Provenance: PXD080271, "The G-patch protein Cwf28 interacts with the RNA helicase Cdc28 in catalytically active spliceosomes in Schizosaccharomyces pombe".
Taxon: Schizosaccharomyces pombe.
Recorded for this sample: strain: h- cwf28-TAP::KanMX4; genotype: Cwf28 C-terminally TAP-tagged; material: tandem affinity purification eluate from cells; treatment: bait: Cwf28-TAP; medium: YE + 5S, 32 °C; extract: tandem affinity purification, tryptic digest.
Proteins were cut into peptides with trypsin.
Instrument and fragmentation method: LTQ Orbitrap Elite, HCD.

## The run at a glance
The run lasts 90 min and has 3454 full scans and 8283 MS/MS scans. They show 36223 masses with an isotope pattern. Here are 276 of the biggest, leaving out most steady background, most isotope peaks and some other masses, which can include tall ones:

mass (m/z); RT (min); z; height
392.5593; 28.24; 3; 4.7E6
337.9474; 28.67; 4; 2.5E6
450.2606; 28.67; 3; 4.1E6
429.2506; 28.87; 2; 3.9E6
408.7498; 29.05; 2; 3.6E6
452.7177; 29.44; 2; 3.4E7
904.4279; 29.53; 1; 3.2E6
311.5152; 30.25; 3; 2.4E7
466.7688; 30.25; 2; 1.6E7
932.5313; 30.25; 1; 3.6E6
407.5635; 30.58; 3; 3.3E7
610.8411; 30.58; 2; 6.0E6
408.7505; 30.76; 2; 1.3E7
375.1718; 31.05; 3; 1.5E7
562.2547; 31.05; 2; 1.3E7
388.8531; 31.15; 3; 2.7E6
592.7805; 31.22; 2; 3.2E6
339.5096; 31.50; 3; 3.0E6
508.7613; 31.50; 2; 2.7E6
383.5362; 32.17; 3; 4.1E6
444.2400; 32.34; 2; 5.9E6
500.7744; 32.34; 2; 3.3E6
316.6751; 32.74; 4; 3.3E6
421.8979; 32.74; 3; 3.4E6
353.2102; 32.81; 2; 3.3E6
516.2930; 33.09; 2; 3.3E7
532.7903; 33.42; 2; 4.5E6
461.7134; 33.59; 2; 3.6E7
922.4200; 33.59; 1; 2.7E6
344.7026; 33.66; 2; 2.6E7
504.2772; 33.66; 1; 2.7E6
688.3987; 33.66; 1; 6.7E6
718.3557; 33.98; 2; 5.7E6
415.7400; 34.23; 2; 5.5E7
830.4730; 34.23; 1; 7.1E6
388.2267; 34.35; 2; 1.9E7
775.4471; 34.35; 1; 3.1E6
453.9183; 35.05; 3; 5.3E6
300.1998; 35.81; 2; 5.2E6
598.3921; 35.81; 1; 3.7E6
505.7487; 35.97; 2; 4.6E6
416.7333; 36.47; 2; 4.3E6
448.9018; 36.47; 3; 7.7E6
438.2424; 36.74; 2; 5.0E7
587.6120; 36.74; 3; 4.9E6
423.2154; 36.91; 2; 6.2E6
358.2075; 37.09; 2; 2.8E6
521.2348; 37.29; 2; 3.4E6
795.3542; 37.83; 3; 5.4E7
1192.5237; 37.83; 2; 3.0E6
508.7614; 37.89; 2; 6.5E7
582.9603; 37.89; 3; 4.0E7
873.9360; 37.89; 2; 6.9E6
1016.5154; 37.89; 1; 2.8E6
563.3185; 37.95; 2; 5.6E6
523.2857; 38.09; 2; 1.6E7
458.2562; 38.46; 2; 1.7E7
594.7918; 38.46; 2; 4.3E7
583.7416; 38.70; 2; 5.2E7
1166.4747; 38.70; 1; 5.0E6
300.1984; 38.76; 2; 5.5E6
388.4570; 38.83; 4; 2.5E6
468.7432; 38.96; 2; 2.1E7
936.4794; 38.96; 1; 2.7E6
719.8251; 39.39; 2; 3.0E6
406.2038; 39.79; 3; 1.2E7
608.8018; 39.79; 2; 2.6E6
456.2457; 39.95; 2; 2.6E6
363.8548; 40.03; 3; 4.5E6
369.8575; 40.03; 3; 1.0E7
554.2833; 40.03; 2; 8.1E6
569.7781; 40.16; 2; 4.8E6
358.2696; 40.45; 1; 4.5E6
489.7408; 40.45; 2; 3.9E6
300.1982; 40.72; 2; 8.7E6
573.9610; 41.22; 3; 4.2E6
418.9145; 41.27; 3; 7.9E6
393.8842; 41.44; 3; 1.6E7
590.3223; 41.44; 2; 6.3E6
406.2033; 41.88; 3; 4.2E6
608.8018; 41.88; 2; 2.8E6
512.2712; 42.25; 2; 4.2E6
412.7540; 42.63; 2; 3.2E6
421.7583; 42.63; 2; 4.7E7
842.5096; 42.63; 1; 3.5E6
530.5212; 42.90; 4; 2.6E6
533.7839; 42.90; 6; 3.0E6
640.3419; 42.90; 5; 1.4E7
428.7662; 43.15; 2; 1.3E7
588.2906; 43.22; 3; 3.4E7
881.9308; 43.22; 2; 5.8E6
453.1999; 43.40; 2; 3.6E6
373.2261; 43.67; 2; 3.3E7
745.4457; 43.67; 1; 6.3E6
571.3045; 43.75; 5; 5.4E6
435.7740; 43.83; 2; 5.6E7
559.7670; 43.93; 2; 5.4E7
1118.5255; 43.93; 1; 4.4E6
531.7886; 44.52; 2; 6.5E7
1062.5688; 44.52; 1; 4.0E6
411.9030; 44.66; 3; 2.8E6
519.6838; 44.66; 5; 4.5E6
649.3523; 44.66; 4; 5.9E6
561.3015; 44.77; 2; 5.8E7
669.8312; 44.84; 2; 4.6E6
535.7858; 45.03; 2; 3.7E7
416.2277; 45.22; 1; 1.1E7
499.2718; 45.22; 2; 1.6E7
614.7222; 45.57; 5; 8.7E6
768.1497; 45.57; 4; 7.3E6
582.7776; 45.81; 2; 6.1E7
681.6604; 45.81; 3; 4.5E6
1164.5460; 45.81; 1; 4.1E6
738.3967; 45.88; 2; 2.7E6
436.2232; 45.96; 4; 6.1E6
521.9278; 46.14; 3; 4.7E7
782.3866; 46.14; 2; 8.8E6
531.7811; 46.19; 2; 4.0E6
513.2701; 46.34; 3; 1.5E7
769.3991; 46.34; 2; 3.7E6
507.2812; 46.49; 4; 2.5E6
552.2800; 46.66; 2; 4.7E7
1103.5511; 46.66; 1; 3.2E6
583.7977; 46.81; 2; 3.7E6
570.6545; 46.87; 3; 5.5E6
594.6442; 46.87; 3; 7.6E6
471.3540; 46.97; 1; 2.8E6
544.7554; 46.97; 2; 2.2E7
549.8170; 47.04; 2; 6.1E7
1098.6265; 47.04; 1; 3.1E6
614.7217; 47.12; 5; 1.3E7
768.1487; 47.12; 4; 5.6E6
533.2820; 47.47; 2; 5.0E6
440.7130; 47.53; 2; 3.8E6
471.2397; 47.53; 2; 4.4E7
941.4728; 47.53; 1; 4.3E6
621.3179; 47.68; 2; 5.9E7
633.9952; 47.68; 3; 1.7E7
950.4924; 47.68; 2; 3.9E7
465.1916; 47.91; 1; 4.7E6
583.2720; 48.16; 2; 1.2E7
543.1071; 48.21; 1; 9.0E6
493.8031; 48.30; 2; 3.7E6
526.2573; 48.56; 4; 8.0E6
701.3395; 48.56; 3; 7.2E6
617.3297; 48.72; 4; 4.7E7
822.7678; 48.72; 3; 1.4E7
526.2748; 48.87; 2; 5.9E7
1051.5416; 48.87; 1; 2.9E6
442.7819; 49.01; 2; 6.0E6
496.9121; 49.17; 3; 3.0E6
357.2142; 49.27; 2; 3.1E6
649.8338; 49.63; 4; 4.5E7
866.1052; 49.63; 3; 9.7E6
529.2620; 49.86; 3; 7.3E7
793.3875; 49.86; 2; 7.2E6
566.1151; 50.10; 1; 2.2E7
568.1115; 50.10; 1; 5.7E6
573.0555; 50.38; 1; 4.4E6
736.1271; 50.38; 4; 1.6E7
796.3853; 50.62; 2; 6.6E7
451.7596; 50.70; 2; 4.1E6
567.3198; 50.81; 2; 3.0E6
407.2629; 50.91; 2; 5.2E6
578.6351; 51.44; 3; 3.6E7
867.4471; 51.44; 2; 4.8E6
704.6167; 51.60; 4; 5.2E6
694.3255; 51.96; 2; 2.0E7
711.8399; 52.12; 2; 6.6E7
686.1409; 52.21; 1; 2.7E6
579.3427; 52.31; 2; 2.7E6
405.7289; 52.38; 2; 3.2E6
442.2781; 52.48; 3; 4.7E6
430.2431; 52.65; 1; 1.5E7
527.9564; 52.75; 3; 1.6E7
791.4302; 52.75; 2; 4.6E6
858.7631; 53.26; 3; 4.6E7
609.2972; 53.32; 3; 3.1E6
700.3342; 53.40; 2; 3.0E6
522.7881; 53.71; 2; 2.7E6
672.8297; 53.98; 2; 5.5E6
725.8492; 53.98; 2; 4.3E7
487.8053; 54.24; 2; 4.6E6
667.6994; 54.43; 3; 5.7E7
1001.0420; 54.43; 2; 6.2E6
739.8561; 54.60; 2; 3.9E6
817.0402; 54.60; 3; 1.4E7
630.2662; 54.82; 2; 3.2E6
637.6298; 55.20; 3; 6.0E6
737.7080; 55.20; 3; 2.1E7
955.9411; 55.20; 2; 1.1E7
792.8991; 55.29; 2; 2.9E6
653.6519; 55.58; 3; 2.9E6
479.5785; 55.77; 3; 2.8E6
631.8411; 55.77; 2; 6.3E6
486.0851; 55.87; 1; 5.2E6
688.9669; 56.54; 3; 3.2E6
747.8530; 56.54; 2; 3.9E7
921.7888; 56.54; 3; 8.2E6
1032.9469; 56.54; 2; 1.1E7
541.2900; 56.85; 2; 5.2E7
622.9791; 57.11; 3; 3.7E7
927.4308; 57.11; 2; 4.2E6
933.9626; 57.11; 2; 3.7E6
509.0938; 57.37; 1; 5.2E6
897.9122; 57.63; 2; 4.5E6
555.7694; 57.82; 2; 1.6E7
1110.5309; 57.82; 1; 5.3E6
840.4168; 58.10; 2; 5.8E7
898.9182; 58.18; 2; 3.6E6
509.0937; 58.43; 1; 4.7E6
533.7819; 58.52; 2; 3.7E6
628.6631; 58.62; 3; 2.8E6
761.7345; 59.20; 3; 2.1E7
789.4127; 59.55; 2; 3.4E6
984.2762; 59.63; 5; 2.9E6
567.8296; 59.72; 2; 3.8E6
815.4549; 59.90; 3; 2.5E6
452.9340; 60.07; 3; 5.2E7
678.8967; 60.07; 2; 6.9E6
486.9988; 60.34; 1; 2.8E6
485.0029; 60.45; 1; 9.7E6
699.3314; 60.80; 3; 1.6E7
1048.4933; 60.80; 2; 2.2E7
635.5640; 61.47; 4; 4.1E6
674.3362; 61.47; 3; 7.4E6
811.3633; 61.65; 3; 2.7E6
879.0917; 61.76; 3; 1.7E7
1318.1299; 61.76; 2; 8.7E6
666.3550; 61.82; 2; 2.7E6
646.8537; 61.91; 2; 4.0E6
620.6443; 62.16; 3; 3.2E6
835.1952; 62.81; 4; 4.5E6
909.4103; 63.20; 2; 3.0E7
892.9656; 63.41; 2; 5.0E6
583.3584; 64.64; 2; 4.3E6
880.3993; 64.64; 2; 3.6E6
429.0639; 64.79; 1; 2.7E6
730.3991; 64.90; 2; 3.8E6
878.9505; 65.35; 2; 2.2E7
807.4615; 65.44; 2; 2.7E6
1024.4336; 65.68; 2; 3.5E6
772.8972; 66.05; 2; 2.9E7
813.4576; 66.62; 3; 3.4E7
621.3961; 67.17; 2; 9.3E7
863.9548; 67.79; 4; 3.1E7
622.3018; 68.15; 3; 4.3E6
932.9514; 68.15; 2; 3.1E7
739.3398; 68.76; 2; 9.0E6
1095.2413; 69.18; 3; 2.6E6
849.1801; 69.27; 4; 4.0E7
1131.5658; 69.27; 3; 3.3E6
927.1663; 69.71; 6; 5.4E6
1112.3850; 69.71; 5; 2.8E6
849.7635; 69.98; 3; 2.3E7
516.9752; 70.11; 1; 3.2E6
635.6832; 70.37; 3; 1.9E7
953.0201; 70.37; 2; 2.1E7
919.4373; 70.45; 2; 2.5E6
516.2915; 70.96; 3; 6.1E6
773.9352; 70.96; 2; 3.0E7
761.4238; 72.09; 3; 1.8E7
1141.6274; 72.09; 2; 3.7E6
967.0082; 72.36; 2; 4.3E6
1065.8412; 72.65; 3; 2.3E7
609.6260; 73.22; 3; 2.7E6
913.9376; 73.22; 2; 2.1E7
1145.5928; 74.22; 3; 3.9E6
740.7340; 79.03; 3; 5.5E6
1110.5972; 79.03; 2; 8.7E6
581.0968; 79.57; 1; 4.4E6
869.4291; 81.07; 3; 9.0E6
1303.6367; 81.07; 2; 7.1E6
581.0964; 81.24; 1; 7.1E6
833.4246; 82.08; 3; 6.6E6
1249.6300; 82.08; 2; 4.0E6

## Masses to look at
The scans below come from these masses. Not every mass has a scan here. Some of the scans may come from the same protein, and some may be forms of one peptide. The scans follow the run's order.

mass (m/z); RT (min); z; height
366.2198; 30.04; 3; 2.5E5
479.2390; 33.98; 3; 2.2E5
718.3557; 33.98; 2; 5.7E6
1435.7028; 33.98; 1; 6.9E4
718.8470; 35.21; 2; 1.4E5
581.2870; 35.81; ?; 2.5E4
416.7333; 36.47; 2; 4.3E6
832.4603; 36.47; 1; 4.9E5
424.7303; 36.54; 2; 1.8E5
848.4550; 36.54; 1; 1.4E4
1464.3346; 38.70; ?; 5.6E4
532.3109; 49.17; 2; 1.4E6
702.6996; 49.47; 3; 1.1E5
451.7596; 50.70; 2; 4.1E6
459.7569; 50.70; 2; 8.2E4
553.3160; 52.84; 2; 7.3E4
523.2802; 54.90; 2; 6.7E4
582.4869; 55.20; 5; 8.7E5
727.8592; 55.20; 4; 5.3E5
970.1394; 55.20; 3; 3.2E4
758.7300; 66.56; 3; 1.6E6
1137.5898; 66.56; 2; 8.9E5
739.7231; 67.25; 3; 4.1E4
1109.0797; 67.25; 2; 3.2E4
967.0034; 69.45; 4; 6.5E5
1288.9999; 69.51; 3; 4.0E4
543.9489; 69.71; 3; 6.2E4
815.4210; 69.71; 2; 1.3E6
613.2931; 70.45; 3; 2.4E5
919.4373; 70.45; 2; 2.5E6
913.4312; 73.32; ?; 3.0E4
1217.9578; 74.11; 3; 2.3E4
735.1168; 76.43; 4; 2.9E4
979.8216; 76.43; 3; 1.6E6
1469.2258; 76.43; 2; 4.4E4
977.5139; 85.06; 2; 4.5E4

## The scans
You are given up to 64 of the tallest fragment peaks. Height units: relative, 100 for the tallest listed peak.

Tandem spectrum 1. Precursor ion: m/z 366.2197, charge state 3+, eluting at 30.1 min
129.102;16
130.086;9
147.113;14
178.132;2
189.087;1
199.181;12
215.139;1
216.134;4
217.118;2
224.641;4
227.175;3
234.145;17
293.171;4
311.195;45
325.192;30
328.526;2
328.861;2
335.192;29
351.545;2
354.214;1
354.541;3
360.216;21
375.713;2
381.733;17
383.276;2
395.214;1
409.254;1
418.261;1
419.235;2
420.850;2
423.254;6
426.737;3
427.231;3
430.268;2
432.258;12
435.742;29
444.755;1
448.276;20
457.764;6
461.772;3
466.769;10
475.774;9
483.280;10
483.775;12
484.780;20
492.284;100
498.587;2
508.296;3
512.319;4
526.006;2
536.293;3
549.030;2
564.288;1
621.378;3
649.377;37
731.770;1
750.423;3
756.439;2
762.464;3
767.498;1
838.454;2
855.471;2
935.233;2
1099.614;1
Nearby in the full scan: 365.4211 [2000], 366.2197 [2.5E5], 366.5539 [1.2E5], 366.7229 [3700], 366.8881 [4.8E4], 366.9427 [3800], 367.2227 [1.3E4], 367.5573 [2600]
Rank 1: IIREHLTSK (very high, 99%)
Matched peaks:
* 492.284 = y8^2
* 649.377 = b5
* 325.192 = b5^2
* 435.742 = y7^2
* 335.192 = y3
* 360.216 = p-H2O^3
* 448.276 = y4
* 381.733 = b6^2
* 234.145 = y2
* 129.102 = y1-H2O
* 147.113 = y1
* 432.258 = b7^2
* 483.775 = y8-NH3^2
* 199.181 = a2
* 483.280 = y8-H2O^2
* 466.769 = b8-H2O^2
* 475.774 = b8^2
* 130.086 = y1-NH3
* 423.254 = b7-H2O^2
* 216.134 = y2-H2O
* 293.171 = y5^2
* 512.319 = b4
* 224.641 = y4^2
* 426.737 = y7-H2O^2
* 762.464 = b6
* 536.293 = internal IREH
* 427.231 = y7-NH3^2
* 227.175 = b2
* 621.378 = a5
* 328.861 = y8^3 iso1
* 430.268 = y4-H2O
* 328.526 = y8^3
* 383.276 = b3
* 217.118 = y2-NH3
* 189.087 = internal TS
* 215.139 = internal LT

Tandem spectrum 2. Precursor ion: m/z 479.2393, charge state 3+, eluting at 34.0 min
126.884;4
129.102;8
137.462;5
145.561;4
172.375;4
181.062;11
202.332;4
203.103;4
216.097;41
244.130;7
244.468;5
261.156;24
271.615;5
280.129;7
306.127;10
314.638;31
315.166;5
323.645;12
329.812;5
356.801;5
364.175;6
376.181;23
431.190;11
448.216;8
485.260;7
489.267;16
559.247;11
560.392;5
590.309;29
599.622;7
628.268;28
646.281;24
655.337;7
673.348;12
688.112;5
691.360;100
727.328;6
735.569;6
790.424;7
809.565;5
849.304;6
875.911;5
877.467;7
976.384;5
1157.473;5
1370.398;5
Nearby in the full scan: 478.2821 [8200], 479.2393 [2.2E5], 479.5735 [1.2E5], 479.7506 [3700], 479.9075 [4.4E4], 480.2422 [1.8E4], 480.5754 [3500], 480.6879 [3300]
Rank 1: SQSQQSVTTIDNK (very high, 99%)
Matched peaks:
* 691.360 = y6
* 216.097 = b2
* 590.309 = y5
* 628.268 = b6-H2O
* 646.281 = b6
* 261.156 = y2
* 376.181 = y3
* 489.267 = y4
* 673.348 = y6-H2O
* 559.247 = b5
* 431.190 = b4
* 129.102 = y1-H2O
* 244.130 = y2-NH3
* 877.467 = y8
* 790.424 = y7
* 727.328 = b7-H2O
* 315.166 = internal QSV
* 203.103 = internal TT

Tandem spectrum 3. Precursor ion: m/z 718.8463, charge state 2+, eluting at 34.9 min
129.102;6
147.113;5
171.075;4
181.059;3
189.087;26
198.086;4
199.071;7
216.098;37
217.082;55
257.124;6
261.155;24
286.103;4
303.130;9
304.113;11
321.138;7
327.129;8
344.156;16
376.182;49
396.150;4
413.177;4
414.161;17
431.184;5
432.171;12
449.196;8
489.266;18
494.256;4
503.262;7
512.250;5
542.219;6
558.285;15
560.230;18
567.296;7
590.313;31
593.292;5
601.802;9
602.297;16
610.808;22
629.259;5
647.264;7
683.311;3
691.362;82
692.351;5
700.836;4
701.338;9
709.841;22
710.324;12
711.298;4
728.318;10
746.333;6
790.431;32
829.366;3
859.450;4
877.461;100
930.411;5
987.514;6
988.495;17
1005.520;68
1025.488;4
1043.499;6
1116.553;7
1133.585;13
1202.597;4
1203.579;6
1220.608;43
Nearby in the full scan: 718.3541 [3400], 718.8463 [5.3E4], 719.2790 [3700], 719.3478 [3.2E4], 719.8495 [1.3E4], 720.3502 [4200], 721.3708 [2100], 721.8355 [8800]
Against scan 2, the neutral mass is about 0.98 Da heavier. Shared peaks include scan 2's y2, y3, y4, y5, y6, y7 and y8. Shifted by that mass: scan 2's b2 to 217.082, b4 to 432.171, b5 to 560.230, b6 to 647.264.
Rank 1: SQ[Deamidated]SQQSVTTIDNK (high, 95%)
Matched peaks:
* 877.461 = y8
* 691.362 = y6
* 1005.520 = y9
* 217.082 = b2
* 376.182 = y3
* 1220.608 = y11
* 216.098 = internal SQ
* 790.431 = y7
* 590.313 = y5
* 189.087 = a2
* 261.155 = y2
* 610.808 = y11^2
* 709.841 = p-H2O^2
* 489.266 = y4
* 560.230 = b5
* 414.161 = b4-H2O
* 988.495 = y9-NH3
* 602.297 = y11-NH3^2
* 344.156 = internal SQQ
* 558.285 = y10-H2O^2
* 1133.585 = y10
* 432.171 = b4
* 304.113 = b3
* 728.318 = b7-H2O
* 601.802 = y11-H2O^2
* 567.296 = y10^2
* 1116.553 = y10-NH3
* 647.264 = b6
* 199.071 = b2-H2O
* 503.262 = y9^2
* 1203.579 = y11-NH3
* 257.124 = internal QQ
* 987.514 = y9-H2O
* 1043.499 = b10-H2O
* 746.333 = b7
* 129.102 = y1-H2O
* 542.219 = b5-H2O
* 147.113 = y1
* 930.411 = b9-H2O
* 431.184 = internal SQQS
* 859.450 = y8-H2O
* 198.086 = internal SQ-H2O
* 286.103 = b3-H2O
* 1202.597 = y11-H2O
* 494.256 = y9-H2O^2
* 829.366 = b8-H2O

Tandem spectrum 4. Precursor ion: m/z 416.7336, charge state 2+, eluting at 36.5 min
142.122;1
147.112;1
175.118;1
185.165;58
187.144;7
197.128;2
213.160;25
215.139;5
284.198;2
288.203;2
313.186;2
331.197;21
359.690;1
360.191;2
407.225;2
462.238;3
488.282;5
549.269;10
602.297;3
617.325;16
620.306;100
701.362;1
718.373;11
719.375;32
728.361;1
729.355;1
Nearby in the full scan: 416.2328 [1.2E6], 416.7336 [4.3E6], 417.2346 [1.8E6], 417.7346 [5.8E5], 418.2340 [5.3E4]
Rank 1: IVASMPSK (very high, 99%)
Matched peaks:
* 620.306 = y6
* 185.165 = a2
* 719.375 = y7
* 213.160 = b2
* 331.197 = y3
* 549.269 = y5
* 602.297 = y6-H2O
* 462.238 = y4
* 313.186 = y3-H2O
* 360.191 = y7^2
* 284.198 = b3
* 147.112 = y1
* 701.362 = y7-H2O

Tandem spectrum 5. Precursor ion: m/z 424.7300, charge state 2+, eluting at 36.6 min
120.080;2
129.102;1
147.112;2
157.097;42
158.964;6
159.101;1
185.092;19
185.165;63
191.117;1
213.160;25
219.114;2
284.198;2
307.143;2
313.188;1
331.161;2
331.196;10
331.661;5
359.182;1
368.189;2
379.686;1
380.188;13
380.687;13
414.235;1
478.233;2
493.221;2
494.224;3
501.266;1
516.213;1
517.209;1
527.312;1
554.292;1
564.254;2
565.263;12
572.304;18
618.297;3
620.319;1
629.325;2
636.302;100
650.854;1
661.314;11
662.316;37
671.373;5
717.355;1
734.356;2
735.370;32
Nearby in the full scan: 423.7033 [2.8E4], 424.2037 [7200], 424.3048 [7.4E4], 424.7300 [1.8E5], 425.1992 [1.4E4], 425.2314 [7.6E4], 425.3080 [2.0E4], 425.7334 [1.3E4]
Relative to scan 4, the neutral mass is about 15.99 Da heavier. The peaks in common include scan 4's b2, b3, y1 and y3. Shifted by that mass, divided by the ion's charge: that scan's y4 to 478.233, y5 to 565.263, y6 to 636.302, y7 to 735.370, y7^2 to 368.189.
Rank 1: IVASM[Oxidation]PSK (very high, 99%)
Matched peaks:
* 636.302 = y6
* 185.165 = a2
* 157.097 = internal PS-CO
* 735.370 = y7
* 213.160 = b2
* 185.092 = internal PS
* 572.304 = y6-CH4SO
* 565.263 = y5
* 331.196 = y3
* 671.373 = y7-CH4SO
* 618.297 = y6-H2O
* 147.112 = y1
* 478.233 = y4
* 368.189 = y7^2
* 284.198 = b3
* 717.355 = y7-H2O
* 414.235 = y4-CH4SO
* 129.102 = y1-H2O
* 359.182 = y7-H2O^2
* 313.188 = y3-H2O
* 501.266 = y5-CH4SO

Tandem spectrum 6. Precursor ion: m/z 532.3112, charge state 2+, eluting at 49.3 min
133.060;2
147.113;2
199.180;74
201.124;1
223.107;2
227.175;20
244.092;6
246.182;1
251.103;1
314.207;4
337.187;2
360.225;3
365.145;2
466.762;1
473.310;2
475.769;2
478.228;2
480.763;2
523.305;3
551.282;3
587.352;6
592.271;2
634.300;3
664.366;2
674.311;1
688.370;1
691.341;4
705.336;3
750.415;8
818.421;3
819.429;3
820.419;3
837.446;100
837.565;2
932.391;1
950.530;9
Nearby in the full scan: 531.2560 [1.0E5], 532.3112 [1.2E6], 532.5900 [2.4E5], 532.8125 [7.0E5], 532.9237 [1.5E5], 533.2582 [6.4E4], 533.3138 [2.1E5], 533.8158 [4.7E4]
Rank 1: LISYNLNVK (very high, 99%)
Matched peaks:
* 837.446 = y7
* 199.180 = a2
* 227.175 = b2
* 950.530 = y8
* 750.415 = y6
* 587.352 = y5
* 314.207 = b3
* 819.429 = y7-H2O
* 360.225 = y3
* 523.305 = p-H2O^2
* 820.419 = y7-NH3
* 365.145 = internal SYN
* 473.310 = y4
* 147.113 = y1
* 223.107 = internal SY-CO
* 478.228 = internal ISYN
* 475.769 = y8^2
* 251.103 = internal SY
* 246.182 = y2
* 201.124 = internal IS
* 466.762 = y8-H2O^2

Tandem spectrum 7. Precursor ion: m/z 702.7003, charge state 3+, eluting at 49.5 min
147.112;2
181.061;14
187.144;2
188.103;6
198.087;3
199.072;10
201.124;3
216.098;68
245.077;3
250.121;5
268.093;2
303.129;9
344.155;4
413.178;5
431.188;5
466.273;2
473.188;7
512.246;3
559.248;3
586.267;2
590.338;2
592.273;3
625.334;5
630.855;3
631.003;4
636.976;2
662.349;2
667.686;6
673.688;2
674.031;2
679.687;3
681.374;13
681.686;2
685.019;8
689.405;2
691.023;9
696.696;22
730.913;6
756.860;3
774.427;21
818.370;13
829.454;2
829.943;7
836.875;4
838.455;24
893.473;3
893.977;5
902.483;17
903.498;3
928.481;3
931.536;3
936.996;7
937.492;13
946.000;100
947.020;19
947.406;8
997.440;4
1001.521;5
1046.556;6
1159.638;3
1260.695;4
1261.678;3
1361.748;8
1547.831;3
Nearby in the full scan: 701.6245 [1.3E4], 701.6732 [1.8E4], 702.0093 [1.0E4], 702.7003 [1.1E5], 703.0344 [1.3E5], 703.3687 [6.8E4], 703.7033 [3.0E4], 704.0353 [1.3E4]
Relative to scan 2, this peptide measures about 670.38 Da heavier. Recurring here: that scan's b2, b4 and b5. Moved by the same mass: that scan's y2 to 931.536 (y8 here), y3 to 1046.556 (y9 here), y4 to 1159.638 (y10 here), y5 to 1260.695 (y11 here), y6 to 1361.748 (y12 here).
Rank 1: SQSQQSVTTIDNKVNLLCK (very high, 99%)
Matched peaks:
* 946.000 = y17^2
* 216.098 = b2
* 838.455 = y15^2
* 696.696 = p-H2O^3
* 774.427 = y14^2
* 902.483 = y16^2
* 681.374 = y12^2
* 937.492 = y17-NH3^2
* 199.072 = b2-NH3
* 303.129 = b3
* 1361.748 = y12
* 829.943 = y15-NH3^2
* 936.996 = y17-H2O^2
* 1046.556 = y9
* 730.913 = y13^2
* 188.103 = a2
* 893.977 = y16-NH3^2
* 250.121 = y2
* 431.188 = b4
* 1001.521 = y18-NH3^2
* 413.178 = b4-H2O
* 344.155 = internal QSQ
* 1260.695 = y11
* 631.003 = y17^3
* 893.473 = y16-H2O^2
* 931.536 = y8
* 1547.831 = y14
* 198.087 = b2-H2O
* 630.855 = y11^2
* 559.248 = b5
* 201.124 = internal VT
* 1159.638 = y10
* 147.112 = y1
* 466.273 = y8^2
* 689.405 = y6
* 590.338 = y5
* 829.454 = y15-H2O^2
* 673.688 = y18^3

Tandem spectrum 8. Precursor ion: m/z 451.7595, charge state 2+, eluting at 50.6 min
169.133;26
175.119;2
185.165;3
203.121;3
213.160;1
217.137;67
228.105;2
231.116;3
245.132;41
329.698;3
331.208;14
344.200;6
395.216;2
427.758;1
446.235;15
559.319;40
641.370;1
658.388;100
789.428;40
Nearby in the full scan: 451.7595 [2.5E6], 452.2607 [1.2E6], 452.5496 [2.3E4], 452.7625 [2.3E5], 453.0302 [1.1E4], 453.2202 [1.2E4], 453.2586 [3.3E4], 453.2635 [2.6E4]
Rank 1: IMVLDGVR (very high, 99%)
Matched peaks:
* 658.388 = y6
* 217.137 = a2
* 245.132 = b2
* 559.319 = y5
* 789.428 = y7
* 446.235 = y4
* 331.208 = y3
* 344.200 = b3
* 203.121 = internal MV-CO
* 329.698 = y6^2
* 185.165 = internal VL-CO
* 231.116 = internal MV
* 395.216 = y7^2
* 175.119 = y1
* 213.160 = internal VL

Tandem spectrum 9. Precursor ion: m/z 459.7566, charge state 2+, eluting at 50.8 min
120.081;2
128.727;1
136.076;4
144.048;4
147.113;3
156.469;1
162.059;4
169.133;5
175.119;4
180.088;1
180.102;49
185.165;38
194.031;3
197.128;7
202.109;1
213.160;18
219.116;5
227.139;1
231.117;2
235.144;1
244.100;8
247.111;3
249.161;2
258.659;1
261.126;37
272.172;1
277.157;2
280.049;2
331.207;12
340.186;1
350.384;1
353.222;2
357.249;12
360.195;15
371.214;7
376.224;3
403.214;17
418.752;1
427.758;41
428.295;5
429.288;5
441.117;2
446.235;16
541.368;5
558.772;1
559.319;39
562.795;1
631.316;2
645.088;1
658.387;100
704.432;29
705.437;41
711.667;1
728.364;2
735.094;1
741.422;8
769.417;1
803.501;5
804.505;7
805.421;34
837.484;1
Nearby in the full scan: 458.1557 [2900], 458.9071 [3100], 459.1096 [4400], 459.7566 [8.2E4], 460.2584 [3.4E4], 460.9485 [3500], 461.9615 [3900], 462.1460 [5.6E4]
Against scan 8, this peptide measures about 15.99 Da heavier. Recurring here: scan 8's y1, y3, y4, y5 and y6. Shifted by that mass, divided by the ion's charge: scan 8's b2 to 261.126, b3 to 360.195, y7 to 805.421, y7^2 to 403.214.
Rank 1: IM[Oxidation]VLDGVR (very high, 99%)
Matched peaks:
* 658.387 = y6
* 427.758 = p-CH4SO^2
* 559.319 = y5
* 261.126 = b2
* 805.421 = y7
* 403.214 = y7^2
* 446.235 = y4
* 360.195 = b3
* 331.207 = y3
* 741.422 = y7-CH4SO
* 197.128 = b2-CH4SO
* 371.214 = y7-CH4SO^2
* 219.116 = internal M[Oxidation]V-CO
* 175.119 = y1
* 247.111 = internal M[Oxidation]V
Another precursor seems to contribute: IVYIAPLK, 2+, precursor 458.80. Ions: y1 147.113, b2 213.160, y3 357.249, b3 376.224, y5 541.368, y6 704.432, y7 803.501

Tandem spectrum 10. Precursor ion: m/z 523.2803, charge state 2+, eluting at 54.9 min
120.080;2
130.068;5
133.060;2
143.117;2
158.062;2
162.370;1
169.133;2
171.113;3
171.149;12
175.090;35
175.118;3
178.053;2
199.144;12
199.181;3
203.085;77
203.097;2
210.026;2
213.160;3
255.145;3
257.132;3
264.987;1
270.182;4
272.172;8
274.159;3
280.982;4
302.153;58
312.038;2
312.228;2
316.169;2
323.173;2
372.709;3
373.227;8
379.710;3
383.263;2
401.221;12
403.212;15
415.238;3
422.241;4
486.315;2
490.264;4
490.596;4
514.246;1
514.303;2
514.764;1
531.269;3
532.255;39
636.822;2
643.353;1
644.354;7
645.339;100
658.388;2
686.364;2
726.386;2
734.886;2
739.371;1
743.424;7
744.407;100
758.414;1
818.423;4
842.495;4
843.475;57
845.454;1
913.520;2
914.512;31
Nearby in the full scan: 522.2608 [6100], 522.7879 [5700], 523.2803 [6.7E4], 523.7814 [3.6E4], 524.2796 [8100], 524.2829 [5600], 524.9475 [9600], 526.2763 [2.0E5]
Rank 1: MAVVLQ[Deamidated]MPR (very high, 99%)
Matched peaks:
* 645.339 = y5
* 744.407 = y6
* 203.085 = b2
* 302.153 = b3
* 843.475 = y7
* 532.255 = y4
* 175.090 = a2
* 914.512 = y8
* 403.212 = y3
* 171.149 = internal VV-CO
* 401.221 = b4
* 199.144 = internal VV
* 373.227 = a4
* 272.172 = y2
* 422.241 = y7^2
* 270.182 = internal AVV
* 175.118 = y1
* 255.145 = y2-NH3
* 274.159 = a3
* 372.709 = y6^2
* 171.113 = internal AV
* 213.160 = internal VL
* 323.173 = y5^2
* 143.117 = internal AV-CO
* 514.303 = b5
* 312.228 = internal VVL
* 383.263 = internal AVVL
* 514.764 = p-NH3^2
* 643.353 = b6
* 514.246 = y4-H2O

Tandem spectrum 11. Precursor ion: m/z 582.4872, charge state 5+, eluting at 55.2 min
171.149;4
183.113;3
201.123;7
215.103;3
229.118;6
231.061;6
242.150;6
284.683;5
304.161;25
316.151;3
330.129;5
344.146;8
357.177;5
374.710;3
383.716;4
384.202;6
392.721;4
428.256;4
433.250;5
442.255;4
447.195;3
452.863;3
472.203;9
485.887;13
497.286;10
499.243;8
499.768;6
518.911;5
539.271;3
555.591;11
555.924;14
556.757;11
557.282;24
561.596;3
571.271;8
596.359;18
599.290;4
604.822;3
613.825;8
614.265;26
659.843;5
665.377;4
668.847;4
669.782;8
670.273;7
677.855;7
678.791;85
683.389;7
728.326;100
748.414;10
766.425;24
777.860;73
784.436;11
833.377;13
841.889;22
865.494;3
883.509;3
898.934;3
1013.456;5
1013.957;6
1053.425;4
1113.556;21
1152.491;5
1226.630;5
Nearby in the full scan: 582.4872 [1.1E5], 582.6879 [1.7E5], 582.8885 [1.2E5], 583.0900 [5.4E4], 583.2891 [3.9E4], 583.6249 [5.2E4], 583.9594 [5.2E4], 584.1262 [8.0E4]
Rank 1: FVHLVSTVDDLQVVEDDAVDRHDER (very high, 99%)
Matched peaks:
* 728.326 = y12^2
* 678.791 = y11^2
* 777.860 = y13^2
* 614.265 = y10^2
* 304.161 = y2
* 557.282 = b10^2
* 766.425 = b7-H2O
* 841.889 = y14^2
* 1113.556 = b10
* 596.359 = b5
* 833.377 = y14-NH3^2
* 485.887 = y12^3
* 784.436 = b7
* 556.757 = y9^2
* 497.286 = b4
* 472.203 = internal DDLQ
* 669.782 = y11-H2O^2
* 613.825 = b11^2
* 499.243 = y8^2
* 344.146 = internal DDL
* 201.123 = internal TV
* 683.389 = b6
* 677.855 = b12^2
* 670.273 = y11-NH3^2
* 242.150 = internal LQ
* 231.061 = internal DD
* 1013.957 = y17^2 iso1
* 384.202 = b3
* 499.768 = b9^2
* 229.118 = internal DL
* 518.911 = y13^3
* 1226.630 = b11
* 433.250 = b8-H2O^2
* 357.177 = internal DLQ
* 1013.456 = y17^2
* 330.129 = internal VDD
* 383.716 = b7-H2O^2
* 442.255 = b8^2
* 392.721 = b7^2
* 665.377 = b6-H2O
* 599.290 = y15^3
* 668.847 = b12-H2O^2
* 316.151 = internal TVD
* 865.494 = b8-H2O
* 215.103 = internal VD
* 561.596 = y14^3
* 883.509 = b8
* 452.863 = y11^3
* 183.113 = internal TV-H2O
* 604.822 = b11-H2O^2

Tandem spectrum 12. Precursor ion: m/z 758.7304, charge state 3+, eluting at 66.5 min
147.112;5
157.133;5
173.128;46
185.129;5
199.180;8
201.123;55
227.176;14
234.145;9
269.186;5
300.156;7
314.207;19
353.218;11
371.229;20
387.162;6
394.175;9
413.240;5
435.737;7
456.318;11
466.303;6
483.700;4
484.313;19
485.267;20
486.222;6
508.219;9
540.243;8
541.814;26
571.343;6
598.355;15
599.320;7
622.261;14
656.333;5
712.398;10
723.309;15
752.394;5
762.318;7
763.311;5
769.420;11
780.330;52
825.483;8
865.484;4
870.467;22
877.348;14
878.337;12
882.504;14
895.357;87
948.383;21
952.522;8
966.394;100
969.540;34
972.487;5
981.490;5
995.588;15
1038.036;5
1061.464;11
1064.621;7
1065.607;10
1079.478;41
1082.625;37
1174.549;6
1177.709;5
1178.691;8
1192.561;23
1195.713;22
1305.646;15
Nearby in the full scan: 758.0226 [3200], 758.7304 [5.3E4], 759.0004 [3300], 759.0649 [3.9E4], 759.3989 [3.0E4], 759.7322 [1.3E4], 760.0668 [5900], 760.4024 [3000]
Rank 1: SLLGLSGNQVLLLADGTNNC[Carbamidomethyl]SK (very high, 99%)
Matched peaks:
* 966.394 = y9
* 895.357 = y8
* 201.123 = b2
* 780.330 = y7
* 173.128 = a2
* 1079.478 = y10
* 1082.625 = b11
* 969.540 = b10
* 1192.561 = y11
* 870.467 = b9
* 1195.713 = b12
* 948.383 = y9-H2O
* 371.229 = b4
* 314.207 = b3
* 484.313 = b5
* 723.309 = y6
* 1305.646 = y12
* 227.176 = internal LL
* 622.261 = y5
* 877.348 = y8-H2O
* 878.337 = y8-NH3
* 456.318 = a5
* 1061.464 = y10-H2O
* 353.218 = b4-H2O
* 508.219 = y4
* 394.175 = y3
* 234.145 = y2
* 199.180 = internal LL-CO
* 540.243 = y10^2
* 300.156 = internal LAD
* 762.318 = y7-H2O
* 571.343 = b6
* 466.303 = b5-H2O
* 387.162 = internal SGNQ
* 1174.549 = y11-H2O
* 185.129 = internal LA
* 147.112 = y1
* 413.240 = internal LLAD
* 157.133 = internal LA-CO
* 483.700 = y9^2

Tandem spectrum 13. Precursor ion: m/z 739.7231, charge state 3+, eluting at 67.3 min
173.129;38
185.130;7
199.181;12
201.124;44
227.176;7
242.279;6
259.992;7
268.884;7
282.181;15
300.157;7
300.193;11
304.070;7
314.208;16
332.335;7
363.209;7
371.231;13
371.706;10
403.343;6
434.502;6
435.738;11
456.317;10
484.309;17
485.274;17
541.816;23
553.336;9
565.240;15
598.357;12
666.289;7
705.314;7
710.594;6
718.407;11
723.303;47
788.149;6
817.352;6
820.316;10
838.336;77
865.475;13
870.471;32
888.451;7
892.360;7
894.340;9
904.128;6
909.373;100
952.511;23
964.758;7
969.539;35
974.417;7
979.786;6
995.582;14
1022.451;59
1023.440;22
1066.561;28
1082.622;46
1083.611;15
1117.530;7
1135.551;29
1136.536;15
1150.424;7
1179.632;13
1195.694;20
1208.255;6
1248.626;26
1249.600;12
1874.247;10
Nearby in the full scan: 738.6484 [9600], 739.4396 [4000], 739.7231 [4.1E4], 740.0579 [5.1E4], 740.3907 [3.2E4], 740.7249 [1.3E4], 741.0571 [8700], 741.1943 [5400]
Compared with scan 12, this peptide measures about 57.02 Da lighter. The peaks in common include that scan's b2, b3, b4, b5, b9, b10, b11 and b12. Shifted by that mass: that scan's y5 to 565.240, y6 to 666.289, y7 to 723.303, y8 to 838.336, y9 to 909.373.
Rank 1: SLLGLSGNQVLLLADGTNNCSK (very high, 99%)
Matched peaks:
* 909.373 = y9
* 838.336 = y8
* 1022.451 = y10
* 723.303 = y7
* 1082.622 = b11
* 201.124 = b2
* 173.129 = a2
* 969.539 = b10
* 870.471 = b9
* 1135.551 = y11
* 1248.626 = y12
* 952.511 = b10-NH3
* 1195.694 = b12
* 484.309 = b5
* 314.208 = b3
* 565.240 = y5
* 371.231 = b4
* 199.181 = internal LL-CO
* 820.316 = y8-H2O
* 456.317 = a5
* 553.336 = b6-H2O
* 227.176 = internal LL
* 300.157 = internal LAD
* 1117.530 = y11-H2O
* 185.130 = internal LA
* 666.289 = y6

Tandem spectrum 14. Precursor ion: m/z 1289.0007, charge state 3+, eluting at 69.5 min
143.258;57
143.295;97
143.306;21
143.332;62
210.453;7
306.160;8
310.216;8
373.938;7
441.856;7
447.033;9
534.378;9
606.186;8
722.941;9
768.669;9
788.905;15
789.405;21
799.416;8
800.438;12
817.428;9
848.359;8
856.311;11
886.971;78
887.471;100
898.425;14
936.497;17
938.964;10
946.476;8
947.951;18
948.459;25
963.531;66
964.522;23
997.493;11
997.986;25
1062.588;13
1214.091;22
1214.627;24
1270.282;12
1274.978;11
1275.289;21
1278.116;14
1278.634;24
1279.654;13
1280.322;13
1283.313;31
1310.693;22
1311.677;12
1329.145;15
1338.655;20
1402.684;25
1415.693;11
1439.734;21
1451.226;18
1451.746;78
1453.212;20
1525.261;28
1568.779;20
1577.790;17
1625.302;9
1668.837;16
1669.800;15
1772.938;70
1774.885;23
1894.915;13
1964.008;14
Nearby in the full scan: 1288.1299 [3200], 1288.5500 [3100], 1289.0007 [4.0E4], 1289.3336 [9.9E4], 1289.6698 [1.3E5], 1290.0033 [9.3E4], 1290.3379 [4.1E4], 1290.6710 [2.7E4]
Rank 1: SIESISLSFPKPC[Carbamidomethyl]SDFVVVPVHETFVPIGLTSYGR (high, 90%)
Matched peaks:
* 887.471 = y16^2 iso1
* 886.971 = y16^2
* 1451.746 = b26^2
* 1772.938 = y16
* 963.531 = y9
* 1283.313 = p-NH3^3
* 948.459 = b17^2 iso1
* 997.986 = b18^2 iso1
* 1310.693 = y12
* 789.405 = y14^2 iso1
* 1439.734 = y13
* 1338.655 = y24^2
* 1451.226 = y26^2
* 947.951 = b17^2
* 936.497 = y17^2
* 788.905 = y14^2
* 898.425 = b16^2
* 1278.116 = b23^2
* 1062.588 = y10
* 1894.915 = b17
* 997.493 = b18^2
* 938.964 = b17-H2O^2
* 817.428 = b8
* 946.476 = b9-H2O
* 799.416 = b8-H2O

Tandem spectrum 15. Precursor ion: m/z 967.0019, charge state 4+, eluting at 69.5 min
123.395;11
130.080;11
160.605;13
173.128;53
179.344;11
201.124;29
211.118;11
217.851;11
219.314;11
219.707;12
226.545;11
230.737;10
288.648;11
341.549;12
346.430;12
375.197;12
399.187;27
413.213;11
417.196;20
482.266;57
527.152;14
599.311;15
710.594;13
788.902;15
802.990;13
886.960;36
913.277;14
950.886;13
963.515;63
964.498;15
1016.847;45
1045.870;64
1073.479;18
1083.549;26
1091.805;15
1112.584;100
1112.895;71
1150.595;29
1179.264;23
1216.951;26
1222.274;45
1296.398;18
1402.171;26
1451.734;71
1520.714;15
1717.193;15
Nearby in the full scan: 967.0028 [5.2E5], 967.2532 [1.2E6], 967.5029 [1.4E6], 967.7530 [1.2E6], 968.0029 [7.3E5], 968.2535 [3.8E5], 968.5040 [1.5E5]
The same neutral mass as scan 14, at another charge and at about the same time. Recurring here: scan 14's b26^2, y9, y14^2 and y16^2.
Rank 1: SIESISLSFPKPC[Carbamidomethyl]SDFVVVPVHETFVPIGLTSYGR (high, 90%)
Matched peaks:
* 1112.584 = y30^3
* 1451.734 = b26^2
* 1045.870 = y28^3
* 963.515 = y9
* 482.266 = y9^2
* 173.128 = a2
* 1016.847 = y27^3
* 1222.274 = y33^3
* 886.960 = y16^2
* 201.124 = b2
* 399.187 = b4-H2O
* 1083.549 = y29^3
* 1402.171 = b25^2
* 1179.264 = y32^3
* 417.196 = b4
* 599.311 = b6-H2O
* 788.902 = y14^2
* 964.498 = b9

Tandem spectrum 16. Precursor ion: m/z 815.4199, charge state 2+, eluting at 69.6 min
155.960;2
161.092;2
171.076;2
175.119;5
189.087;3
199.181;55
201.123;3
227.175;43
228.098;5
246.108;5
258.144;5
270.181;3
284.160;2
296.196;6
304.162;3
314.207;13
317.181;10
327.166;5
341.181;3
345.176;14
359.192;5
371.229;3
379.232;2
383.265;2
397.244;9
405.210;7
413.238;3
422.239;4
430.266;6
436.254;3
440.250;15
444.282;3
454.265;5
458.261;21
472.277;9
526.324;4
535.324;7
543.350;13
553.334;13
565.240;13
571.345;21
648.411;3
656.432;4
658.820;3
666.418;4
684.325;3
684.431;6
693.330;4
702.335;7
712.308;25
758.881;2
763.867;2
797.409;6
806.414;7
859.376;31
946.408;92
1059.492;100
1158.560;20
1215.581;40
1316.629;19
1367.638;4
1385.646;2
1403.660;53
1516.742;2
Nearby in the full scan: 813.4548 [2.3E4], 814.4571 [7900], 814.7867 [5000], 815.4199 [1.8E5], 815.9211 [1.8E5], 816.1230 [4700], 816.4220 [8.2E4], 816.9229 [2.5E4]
Rank 1: LLSTGVLSFFC[Carbamidomethyl]TER (very high, 99%)
Matched peaks:
* 1059.492 = y8
* 946.408 = y7
* 199.181 = a2
* 1403.660 = y12
* 227.175 = b2
* 1215.581 = y10
* 859.376 = y6
* 712.308 = y5
* 571.345 = b6
* 1158.560 = y9
* 1316.629 = y11
* 345.176 = internal STGV
* 553.334 = b6-H2O
* 314.207 = b3
* 565.240 = y4
* 543.350 = a6
* 397.244 = b4-H2O
* 472.277 = b5
* 702.335 = y12^2
* 405.210 = y3
* 806.414 = p-H2O^2
* 684.431 = b7
* 296.196 = b3-H2O
* 359.192 = internal LSTG
* 246.108 = internal STG
* 175.119 = y1
* 454.265 = b5-H2O
* 258.144 = internal TGV
* 228.098 = internal STG-H2O
* 666.418 = b7-H2O
* 656.432 = a7
* 693.330 = y12-H2O^2
* 658.820 = y11^2
* 371.229 = internal TGVL
* 444.282 = a5
* 201.123 = internal LS
* 270.181 = internal GVL
* 189.087 = internal ST
* 304.162 = y2
* 1385.646 = y12-H2O
* 171.076 = internal ST-H2O
* 1516.742 = y13
* 758.881 = y13^2
* 161.092 = internal ST-CO

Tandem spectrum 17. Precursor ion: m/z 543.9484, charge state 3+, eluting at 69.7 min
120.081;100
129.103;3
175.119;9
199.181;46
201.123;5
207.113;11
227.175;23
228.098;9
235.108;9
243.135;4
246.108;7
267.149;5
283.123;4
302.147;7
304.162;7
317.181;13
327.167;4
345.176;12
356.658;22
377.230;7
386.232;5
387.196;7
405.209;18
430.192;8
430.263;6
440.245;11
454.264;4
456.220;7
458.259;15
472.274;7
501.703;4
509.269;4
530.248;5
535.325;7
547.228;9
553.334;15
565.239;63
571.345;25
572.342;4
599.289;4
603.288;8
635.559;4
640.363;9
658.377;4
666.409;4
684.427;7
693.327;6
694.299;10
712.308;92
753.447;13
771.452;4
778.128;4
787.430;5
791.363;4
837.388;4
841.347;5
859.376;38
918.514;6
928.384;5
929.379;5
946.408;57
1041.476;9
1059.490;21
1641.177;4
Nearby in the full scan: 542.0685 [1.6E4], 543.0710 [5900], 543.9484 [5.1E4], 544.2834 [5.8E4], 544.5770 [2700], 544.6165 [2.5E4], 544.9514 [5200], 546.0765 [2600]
Same neutral mass as scan 16, at another charge and at about the same time. Shared peaks include that scan's y1, y2, y3, y4, y5, y6, y7 and y8.
Rank 1: LLSTGVLSFFC[Carbamidomethyl]TER (very high, 99%)
Matched peaks:
* 120.081 = immonium F
* 712.308 = y5
* 565.239 = y4
* 946.408 = y7
* 199.181 = a2
* 859.376 = y6
* 571.345 = b6
* 227.175 = b2
* 356.658 = y5^2
* 1059.490 = y8
* 405.209 = y3
* 553.334 = b6-H2O
* 753.447 = b8-H2O
* 345.176 = internal STGV
* 207.113 = internal SF-CO
* 694.299 = y5-H2O
* 547.228 = y4-H2O
* 235.108 = internal SF
* 175.119 = y1
* 228.098 = internal STG-H2O
* 1041.476 = y8-H2O
* 430.192 = y6^2
* 304.162 = y2
* 246.108 = internal STG
* 387.196 = y3-H2O
* 684.427 = b7
* 472.274 = b5
* 693.327 = y12-H2O^2
* 530.248 = y8^2
* 929.379 = y7-NH3
* 201.123 = internal LS
* 599.289 = y10-H2O^2
* 283.123 = y4^2
* 454.264 = b5-H2O

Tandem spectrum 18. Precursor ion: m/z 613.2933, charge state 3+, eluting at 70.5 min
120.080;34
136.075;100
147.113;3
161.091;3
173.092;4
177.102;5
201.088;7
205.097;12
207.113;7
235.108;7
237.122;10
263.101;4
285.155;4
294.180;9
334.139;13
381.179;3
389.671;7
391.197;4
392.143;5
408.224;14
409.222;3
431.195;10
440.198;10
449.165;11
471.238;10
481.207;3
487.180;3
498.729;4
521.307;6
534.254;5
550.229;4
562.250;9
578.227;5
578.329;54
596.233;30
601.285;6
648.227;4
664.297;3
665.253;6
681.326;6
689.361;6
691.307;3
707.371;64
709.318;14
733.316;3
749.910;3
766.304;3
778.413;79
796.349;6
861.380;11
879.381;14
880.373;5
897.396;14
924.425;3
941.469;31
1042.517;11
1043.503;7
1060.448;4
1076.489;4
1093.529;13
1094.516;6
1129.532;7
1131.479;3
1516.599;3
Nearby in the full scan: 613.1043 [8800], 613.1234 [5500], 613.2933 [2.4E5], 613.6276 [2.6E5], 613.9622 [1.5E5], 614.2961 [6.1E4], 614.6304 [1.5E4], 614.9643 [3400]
Rank 1: FGEFDISTYAEGLNFK (very high, 99%)
Matched peaks:
* 136.075 = immonium Y
* 778.413 = y7
* 707.371 = y6
* 578.329 = y5
* 120.080 = immonium F
* 941.469 = y8
* 596.233 = b5
* 879.381 = b8-H2O
* 408.224 = y3
* 897.396 = b8
* 709.318 = b6
* 334.139 = b3
* 205.097 = b2
* 449.165 = internal GEFD
* 1042.517 = y9
* 471.238 = y8^2
* 294.180 = y2
* 235.108 = internal YA
* 201.088 = internal AE
* 207.113 = internal YA-CO
* 689.361 = y6-H2O
* 681.326 = a6
* 796.349 = b7
* 521.307 = y4
* 392.143 = internal EFD
* 177.102 = a2
* 578.227 = b5-H2O
* 285.155 = internal GLN
* 173.092 = internal AE-CO
* 263.101 = internal FD
* 391.197 = y3-NH3
* 691.307 = b6-H2O
* 147.113 = y1
* 481.207 = b4

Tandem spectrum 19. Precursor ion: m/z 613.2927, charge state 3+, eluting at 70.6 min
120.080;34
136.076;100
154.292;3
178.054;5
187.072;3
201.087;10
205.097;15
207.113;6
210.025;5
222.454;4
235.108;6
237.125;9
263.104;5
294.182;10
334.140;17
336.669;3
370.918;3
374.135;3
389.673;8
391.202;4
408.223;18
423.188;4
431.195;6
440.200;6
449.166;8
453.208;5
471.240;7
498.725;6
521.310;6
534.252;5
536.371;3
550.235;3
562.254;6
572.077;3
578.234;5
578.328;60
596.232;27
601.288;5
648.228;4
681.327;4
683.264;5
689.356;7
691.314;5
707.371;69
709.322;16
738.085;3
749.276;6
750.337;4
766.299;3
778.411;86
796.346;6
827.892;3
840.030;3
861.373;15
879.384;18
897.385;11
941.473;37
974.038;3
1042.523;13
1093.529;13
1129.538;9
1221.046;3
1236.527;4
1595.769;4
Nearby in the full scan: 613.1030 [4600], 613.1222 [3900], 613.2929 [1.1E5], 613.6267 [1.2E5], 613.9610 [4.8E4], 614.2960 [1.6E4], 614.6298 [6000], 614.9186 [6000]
The same precursor as scan 18 and at about the same time. The peaks in common include scan 18's y3, y4, y5, y6, y7, y8, y8^2 and y9.
Rank 1: FGEFDISTYAEGLNFK (very high, 99%)
Matched peaks:
* 136.076 = immonium Y
* 778.411 = y7
* 707.371 = y6
* 578.328 = y5
* 941.473 = y8
* 120.080 = immonium F
* 596.232 = b5
* 408.223 = y3
* 879.384 = b8-H2O
* 334.140 = b3
* 709.322 = b6
* 205.097 = b2
* 1042.523 = y9
* 897.385 = b8
* 201.087 = internal AE
* 294.182 = y2
* 1129.538 = y10
* 449.166 = internal GEFD
* 689.356 = y6-H2O
* 471.240 = y8^2
* 796.346 = b7
* 235.108 = internal YA
* 521.310 = y4
* 207.113 = internal YA-CO
* 263.104 = internal FD
* 691.314 = b6-H2O
* 578.234 = b5-H2O
* 423.188 = internal STYA
* 391.202 = y3-NH3
* 681.327 = a6
* 187.072 = internal GE

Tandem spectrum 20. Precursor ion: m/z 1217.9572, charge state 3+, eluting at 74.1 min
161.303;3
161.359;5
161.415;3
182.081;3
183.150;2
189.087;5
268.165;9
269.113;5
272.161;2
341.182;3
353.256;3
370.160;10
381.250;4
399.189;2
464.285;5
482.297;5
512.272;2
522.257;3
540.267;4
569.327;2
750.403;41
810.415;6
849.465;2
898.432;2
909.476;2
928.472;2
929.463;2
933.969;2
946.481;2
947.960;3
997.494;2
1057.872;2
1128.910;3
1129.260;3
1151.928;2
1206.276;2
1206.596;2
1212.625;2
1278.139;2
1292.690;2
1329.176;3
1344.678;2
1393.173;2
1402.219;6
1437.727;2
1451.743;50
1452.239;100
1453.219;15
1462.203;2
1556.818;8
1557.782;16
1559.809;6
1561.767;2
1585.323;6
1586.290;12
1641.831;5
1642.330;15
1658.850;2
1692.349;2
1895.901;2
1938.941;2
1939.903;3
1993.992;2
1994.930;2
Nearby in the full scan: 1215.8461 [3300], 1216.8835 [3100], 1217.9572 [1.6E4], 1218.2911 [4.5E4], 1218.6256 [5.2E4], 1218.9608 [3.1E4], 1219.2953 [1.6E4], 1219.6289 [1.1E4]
Against scan 14, the neutral mass is about 213.13 Da lighter. Recurring here: scan 14's b16^2, b17^2, b18^2, b23^2 and b26^2. Moved by the same mass, divided by the ion's charge: that scan's y9 to 750.403 (y7 here), y10 to 849.465 (y8 here), y16 to 1559.809 (y14 here), y26^2 to 1344.678 (y24^2 here).
Rank 1: SIESISLSFPKPC[Carbamidomethyl]SDFVVVPVHETFVPIGLTSY (high, 90%)
Matched peaks:
* 1452.239 = b26^2 iso1
* 1451.743 = b26^2
* 750.403 = y7
* 1642.330 = b30^2 iso1
* 1453.219 = y26-NH3^2
* 370.160 = y3
* 268.165 = internal PIG
* 1556.818 = b28^2
* 1559.809 = y14
* 1402.219 = b25^2
* 1585.323 = b29^2
* 189.087 = internal TS
* 1641.831 = b30^2
* 269.113 = y2
* 482.297 = internal PIGLT
* 381.250 = internal PIGL
* 540.267 = y5
* 947.960 = b17^2
* 182.081 = y1
* 522.257 = y5-H2O
* 849.465 = y8
* 512.272 = b5-H2O
* 1658.850 = y15
* 946.481 = b9-H2O
* 997.494 = b18^2
* 272.161 = internal GLT
* 898.432 = b16^2
* 1393.173 = b25-H2O^2
* 1993.992 = b18
* 1344.678 = y24^2
* 1278.139 = b23^2
* 399.189 = b4-H2O
* 569.327 = internal PIGLTS

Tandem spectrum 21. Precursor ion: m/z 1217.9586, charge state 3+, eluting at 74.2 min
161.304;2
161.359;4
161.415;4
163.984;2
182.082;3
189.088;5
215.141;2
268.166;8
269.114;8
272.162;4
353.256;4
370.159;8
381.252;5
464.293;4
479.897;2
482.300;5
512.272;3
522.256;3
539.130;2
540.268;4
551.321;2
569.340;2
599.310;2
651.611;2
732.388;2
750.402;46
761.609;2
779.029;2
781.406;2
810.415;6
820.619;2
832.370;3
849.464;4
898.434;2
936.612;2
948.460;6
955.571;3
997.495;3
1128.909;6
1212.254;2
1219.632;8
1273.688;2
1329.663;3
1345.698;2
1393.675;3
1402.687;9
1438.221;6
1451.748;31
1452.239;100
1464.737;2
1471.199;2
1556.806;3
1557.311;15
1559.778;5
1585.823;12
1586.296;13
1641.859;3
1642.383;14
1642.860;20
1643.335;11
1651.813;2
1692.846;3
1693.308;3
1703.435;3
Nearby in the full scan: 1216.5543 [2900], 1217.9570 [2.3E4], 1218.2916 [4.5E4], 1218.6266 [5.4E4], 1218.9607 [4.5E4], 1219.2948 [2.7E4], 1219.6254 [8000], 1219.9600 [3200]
The same precursor as scan 20 and at about the same time. Shared peaks include that scan's b28^2, b30^2, y1, y2, y3, y5, y7 and y8.
Rank 1: SIESISLSFPKPC[Carbamidomethyl]SDFVVVPVHETFVPIGLTSY (high, 90%)
Matched peaks:
* 1452.239 = b26^2 iso1
* 750.402 = y7
* 1451.748 = b26^2
* 268.166 = internal PIG
* 269.114 = y2
* 370.159 = y3
* 381.252 = internal PIGL
* 482.300 = internal PIGLT
* 540.268 = y5
* 272.162 = internal GLT
* 849.464 = y8
* 997.495 = b18^2
* 512.272 = b5-H2O
* 182.082 = y1
* 1393.675 = b25-NH3^2
* 522.256 = y5-H2O
* 1556.806 = b28^2
* 1641.859 = b30^2
* 898.434 = b16^2
* 1345.698 = y12-H2O
* 599.310 = b6-H2O
* 732.388 = y7-H2O

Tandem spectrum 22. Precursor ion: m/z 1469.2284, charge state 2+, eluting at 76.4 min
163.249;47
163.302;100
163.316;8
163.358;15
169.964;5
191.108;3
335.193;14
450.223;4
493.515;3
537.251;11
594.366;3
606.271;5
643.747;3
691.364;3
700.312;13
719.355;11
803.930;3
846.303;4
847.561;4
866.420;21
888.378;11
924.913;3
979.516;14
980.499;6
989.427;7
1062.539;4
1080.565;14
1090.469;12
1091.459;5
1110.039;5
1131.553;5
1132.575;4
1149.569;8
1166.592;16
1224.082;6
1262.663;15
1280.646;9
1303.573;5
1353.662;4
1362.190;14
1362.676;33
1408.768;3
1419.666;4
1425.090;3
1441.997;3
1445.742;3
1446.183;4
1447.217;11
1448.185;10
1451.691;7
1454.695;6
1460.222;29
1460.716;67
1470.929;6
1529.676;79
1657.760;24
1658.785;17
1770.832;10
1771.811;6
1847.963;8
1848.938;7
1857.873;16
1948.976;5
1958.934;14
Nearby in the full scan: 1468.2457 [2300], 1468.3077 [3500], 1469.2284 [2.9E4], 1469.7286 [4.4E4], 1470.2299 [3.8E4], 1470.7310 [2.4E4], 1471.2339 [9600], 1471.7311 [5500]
Rank 1: VDYLDLFLTSLKPENVTTGMYSDTSK (very high, 99%)
Matched peaks:
* 1529.676 = y14
* 1460.716 = p-NH3^2
* 1460.222 = p-H2O^2
* 1657.760 = y15
* 866.420 = b7
* 1166.592 = y21^2
* 1857.873 = y17
* 1262.663 = b11-H2O
* 979.516 = b8
* 1362.190 = y24^2
* 1080.565 = b9
* 1958.934 = y18
* 335.193 = y3
* 700.312 = y6
* 1090.469 = y10
* 537.251 = y5
* 888.378 = y8
* 719.355 = b6
* 1770.832 = y16
* 1280.646 = y23^2
* 1847.963 = b16
* 1149.569 = b10-H2O
* 989.427 = y9
* 1224.082 = y22^2
* 1110.039 = y20^2
* 606.271 = b5
* 1303.573 = y12
* 1062.539 = b9-H2O
* 1353.662 = y24-NH3^2
* 1419.666 = y25^2
* 450.223 = y4
* 691.364 = a6
* 1408.768 = b12

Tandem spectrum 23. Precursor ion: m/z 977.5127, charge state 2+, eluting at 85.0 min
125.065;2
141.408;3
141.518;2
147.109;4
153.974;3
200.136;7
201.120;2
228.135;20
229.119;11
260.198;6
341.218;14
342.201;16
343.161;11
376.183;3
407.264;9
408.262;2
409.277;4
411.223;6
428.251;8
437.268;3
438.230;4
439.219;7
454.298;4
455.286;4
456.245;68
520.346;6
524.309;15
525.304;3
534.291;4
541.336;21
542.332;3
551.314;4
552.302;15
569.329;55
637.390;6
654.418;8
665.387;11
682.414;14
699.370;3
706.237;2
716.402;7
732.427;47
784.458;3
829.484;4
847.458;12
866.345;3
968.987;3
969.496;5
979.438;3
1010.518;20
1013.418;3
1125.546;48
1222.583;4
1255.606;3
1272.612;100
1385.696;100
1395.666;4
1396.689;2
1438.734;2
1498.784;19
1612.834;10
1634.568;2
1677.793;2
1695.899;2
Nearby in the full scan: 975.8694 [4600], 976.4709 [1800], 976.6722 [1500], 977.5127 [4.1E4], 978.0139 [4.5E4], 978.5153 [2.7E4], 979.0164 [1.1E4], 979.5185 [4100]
Rank 1: LDLNILFDYDPDLFLK (very high, 99%)
Matched peaks:
* 1385.696 = y11
* 1272.612 = y10
* 456.245 = b4
* 569.329 = b5
* 1125.546 = y9
* 732.427 = y6
* 541.336 = a5
* 228.135 = internal LN
* 1010.518 = y8
* 1498.784 = y12
* 342.201 = b3
* 552.302 = b5-NH3
* 341.218 = internal LNI
* 682.414 = b6
* 847.458 = y7
* 343.161 = internal DLN
* 665.387 = b6-NH3
* 229.119 = b2
* 1612.834 = y13
* 407.264 = y3
* 428.251 = a4
* 654.418 = a6
* 439.219 = b4-NH3
* 260.198 = y2
* 520.346 = y4
* 551.314 = b5-H2O
* 1222.583 = b10
* 438.230 = b4-H2O
* 829.484 = b7
* 201.120 = a2
* 1677.793 = b14-NH3

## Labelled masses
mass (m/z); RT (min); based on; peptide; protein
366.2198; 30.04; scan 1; IIREHLTSK; elp1
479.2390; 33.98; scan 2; SQSQQSVTTIDNK; elp1
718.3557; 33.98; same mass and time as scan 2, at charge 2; SQSQQSVTTIDNK; elp1
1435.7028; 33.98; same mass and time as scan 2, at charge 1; SQSQQSVTTIDNK; elp1
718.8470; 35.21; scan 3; SQ[Deamidated]SQQSVTTIDNK; elp1
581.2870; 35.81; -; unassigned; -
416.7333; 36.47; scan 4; IVASMPSK; elp1
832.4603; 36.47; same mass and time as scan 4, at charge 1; IVASMPSK; elp1
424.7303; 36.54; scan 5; IVASM[Oxidation]PSK; elp1
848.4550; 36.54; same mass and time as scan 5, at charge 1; IVASM[Oxidation]PSK; elp1
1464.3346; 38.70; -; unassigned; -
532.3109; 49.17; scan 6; LISYNLNVK; elp1
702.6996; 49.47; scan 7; SQSQQSVTTIDNKVNLLCK; elp1
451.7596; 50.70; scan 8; IMVLDGVR; elp1
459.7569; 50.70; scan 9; IM[Oxidation]VLDGVR; elp1
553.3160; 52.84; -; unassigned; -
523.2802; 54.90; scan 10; MAVVLQ[Deamidated]MPR; elp1
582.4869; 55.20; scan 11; FVHLVSTVDDLQVVEDDAVDRHDER; elp1
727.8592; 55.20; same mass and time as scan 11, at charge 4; FVHLVSTVDDLQVVEDDAVDRHDER; elp1
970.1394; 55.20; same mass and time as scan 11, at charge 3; FVHLVSTVDDLQVVEDDAVDRHDER; elp1
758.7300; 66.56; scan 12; SLLGLSGNQVLLLADGTNNC[Carbamidomethyl]SK; elp1
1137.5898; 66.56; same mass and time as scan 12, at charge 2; SLLGLSGNQVLLLADGTNNC[Carbamidomethyl]SK; elp1
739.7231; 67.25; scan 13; SLLGLSGNQVLLLADGTNNCSK; elp1
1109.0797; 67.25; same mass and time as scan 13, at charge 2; SLLGLSGNQVLLLADGTNNCSK; elp1
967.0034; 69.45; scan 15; SIESISLSFPKPC[Carbamidomethyl]SDFVVVPVHETFVPIGLTSYGR; elp1
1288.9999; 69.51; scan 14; SIESISLSFPKPC[Carbamidomethyl]SDFVVVPVHETFVPIGLTSYGR; elp1
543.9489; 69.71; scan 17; LLSTGVLSFFC[Carbamidomethyl]TER; elp1
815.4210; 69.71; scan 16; LLSTGVLSFFC[Carbamidomethyl]TER; elp1
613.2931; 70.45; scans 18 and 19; FGEFDISTYAEGLNFK; elp1
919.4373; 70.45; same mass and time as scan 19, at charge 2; FGEFDISTYAEGLNFK; elp1
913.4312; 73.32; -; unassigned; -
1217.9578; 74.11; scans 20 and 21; SIESISLSFPKPC[Carbamidomethyl]SDFVVVPVHETFVPIGLTSY; elp1
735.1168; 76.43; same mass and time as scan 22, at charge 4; VDYLDLFLTSLKPENVTTGMYSDTSK; elp1
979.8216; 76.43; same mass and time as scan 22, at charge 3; VDYLDLFLTSLKPENVTTGMYSDTSK; elp1
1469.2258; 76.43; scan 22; VDYLDLFLTSLKPENVTTGMYSDTSK; elp1
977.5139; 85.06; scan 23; LDLNILFDYDPDLFLK; elp1

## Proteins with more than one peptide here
- Scans 1, 2, 3, 4, 5, 6, 7, 8, 9, 10, 11, 12, 13, 14, 15, 16, 17, 18, 19, 20, 21, 22 and 23: 15 peptides of Elongator complex protein 1 (elp1, O59704). These scans cover residues 456-493, 537-580, 587-600, 613-637, 647-663, 673-680, 700-715 and 727-780 of its 1253 residues.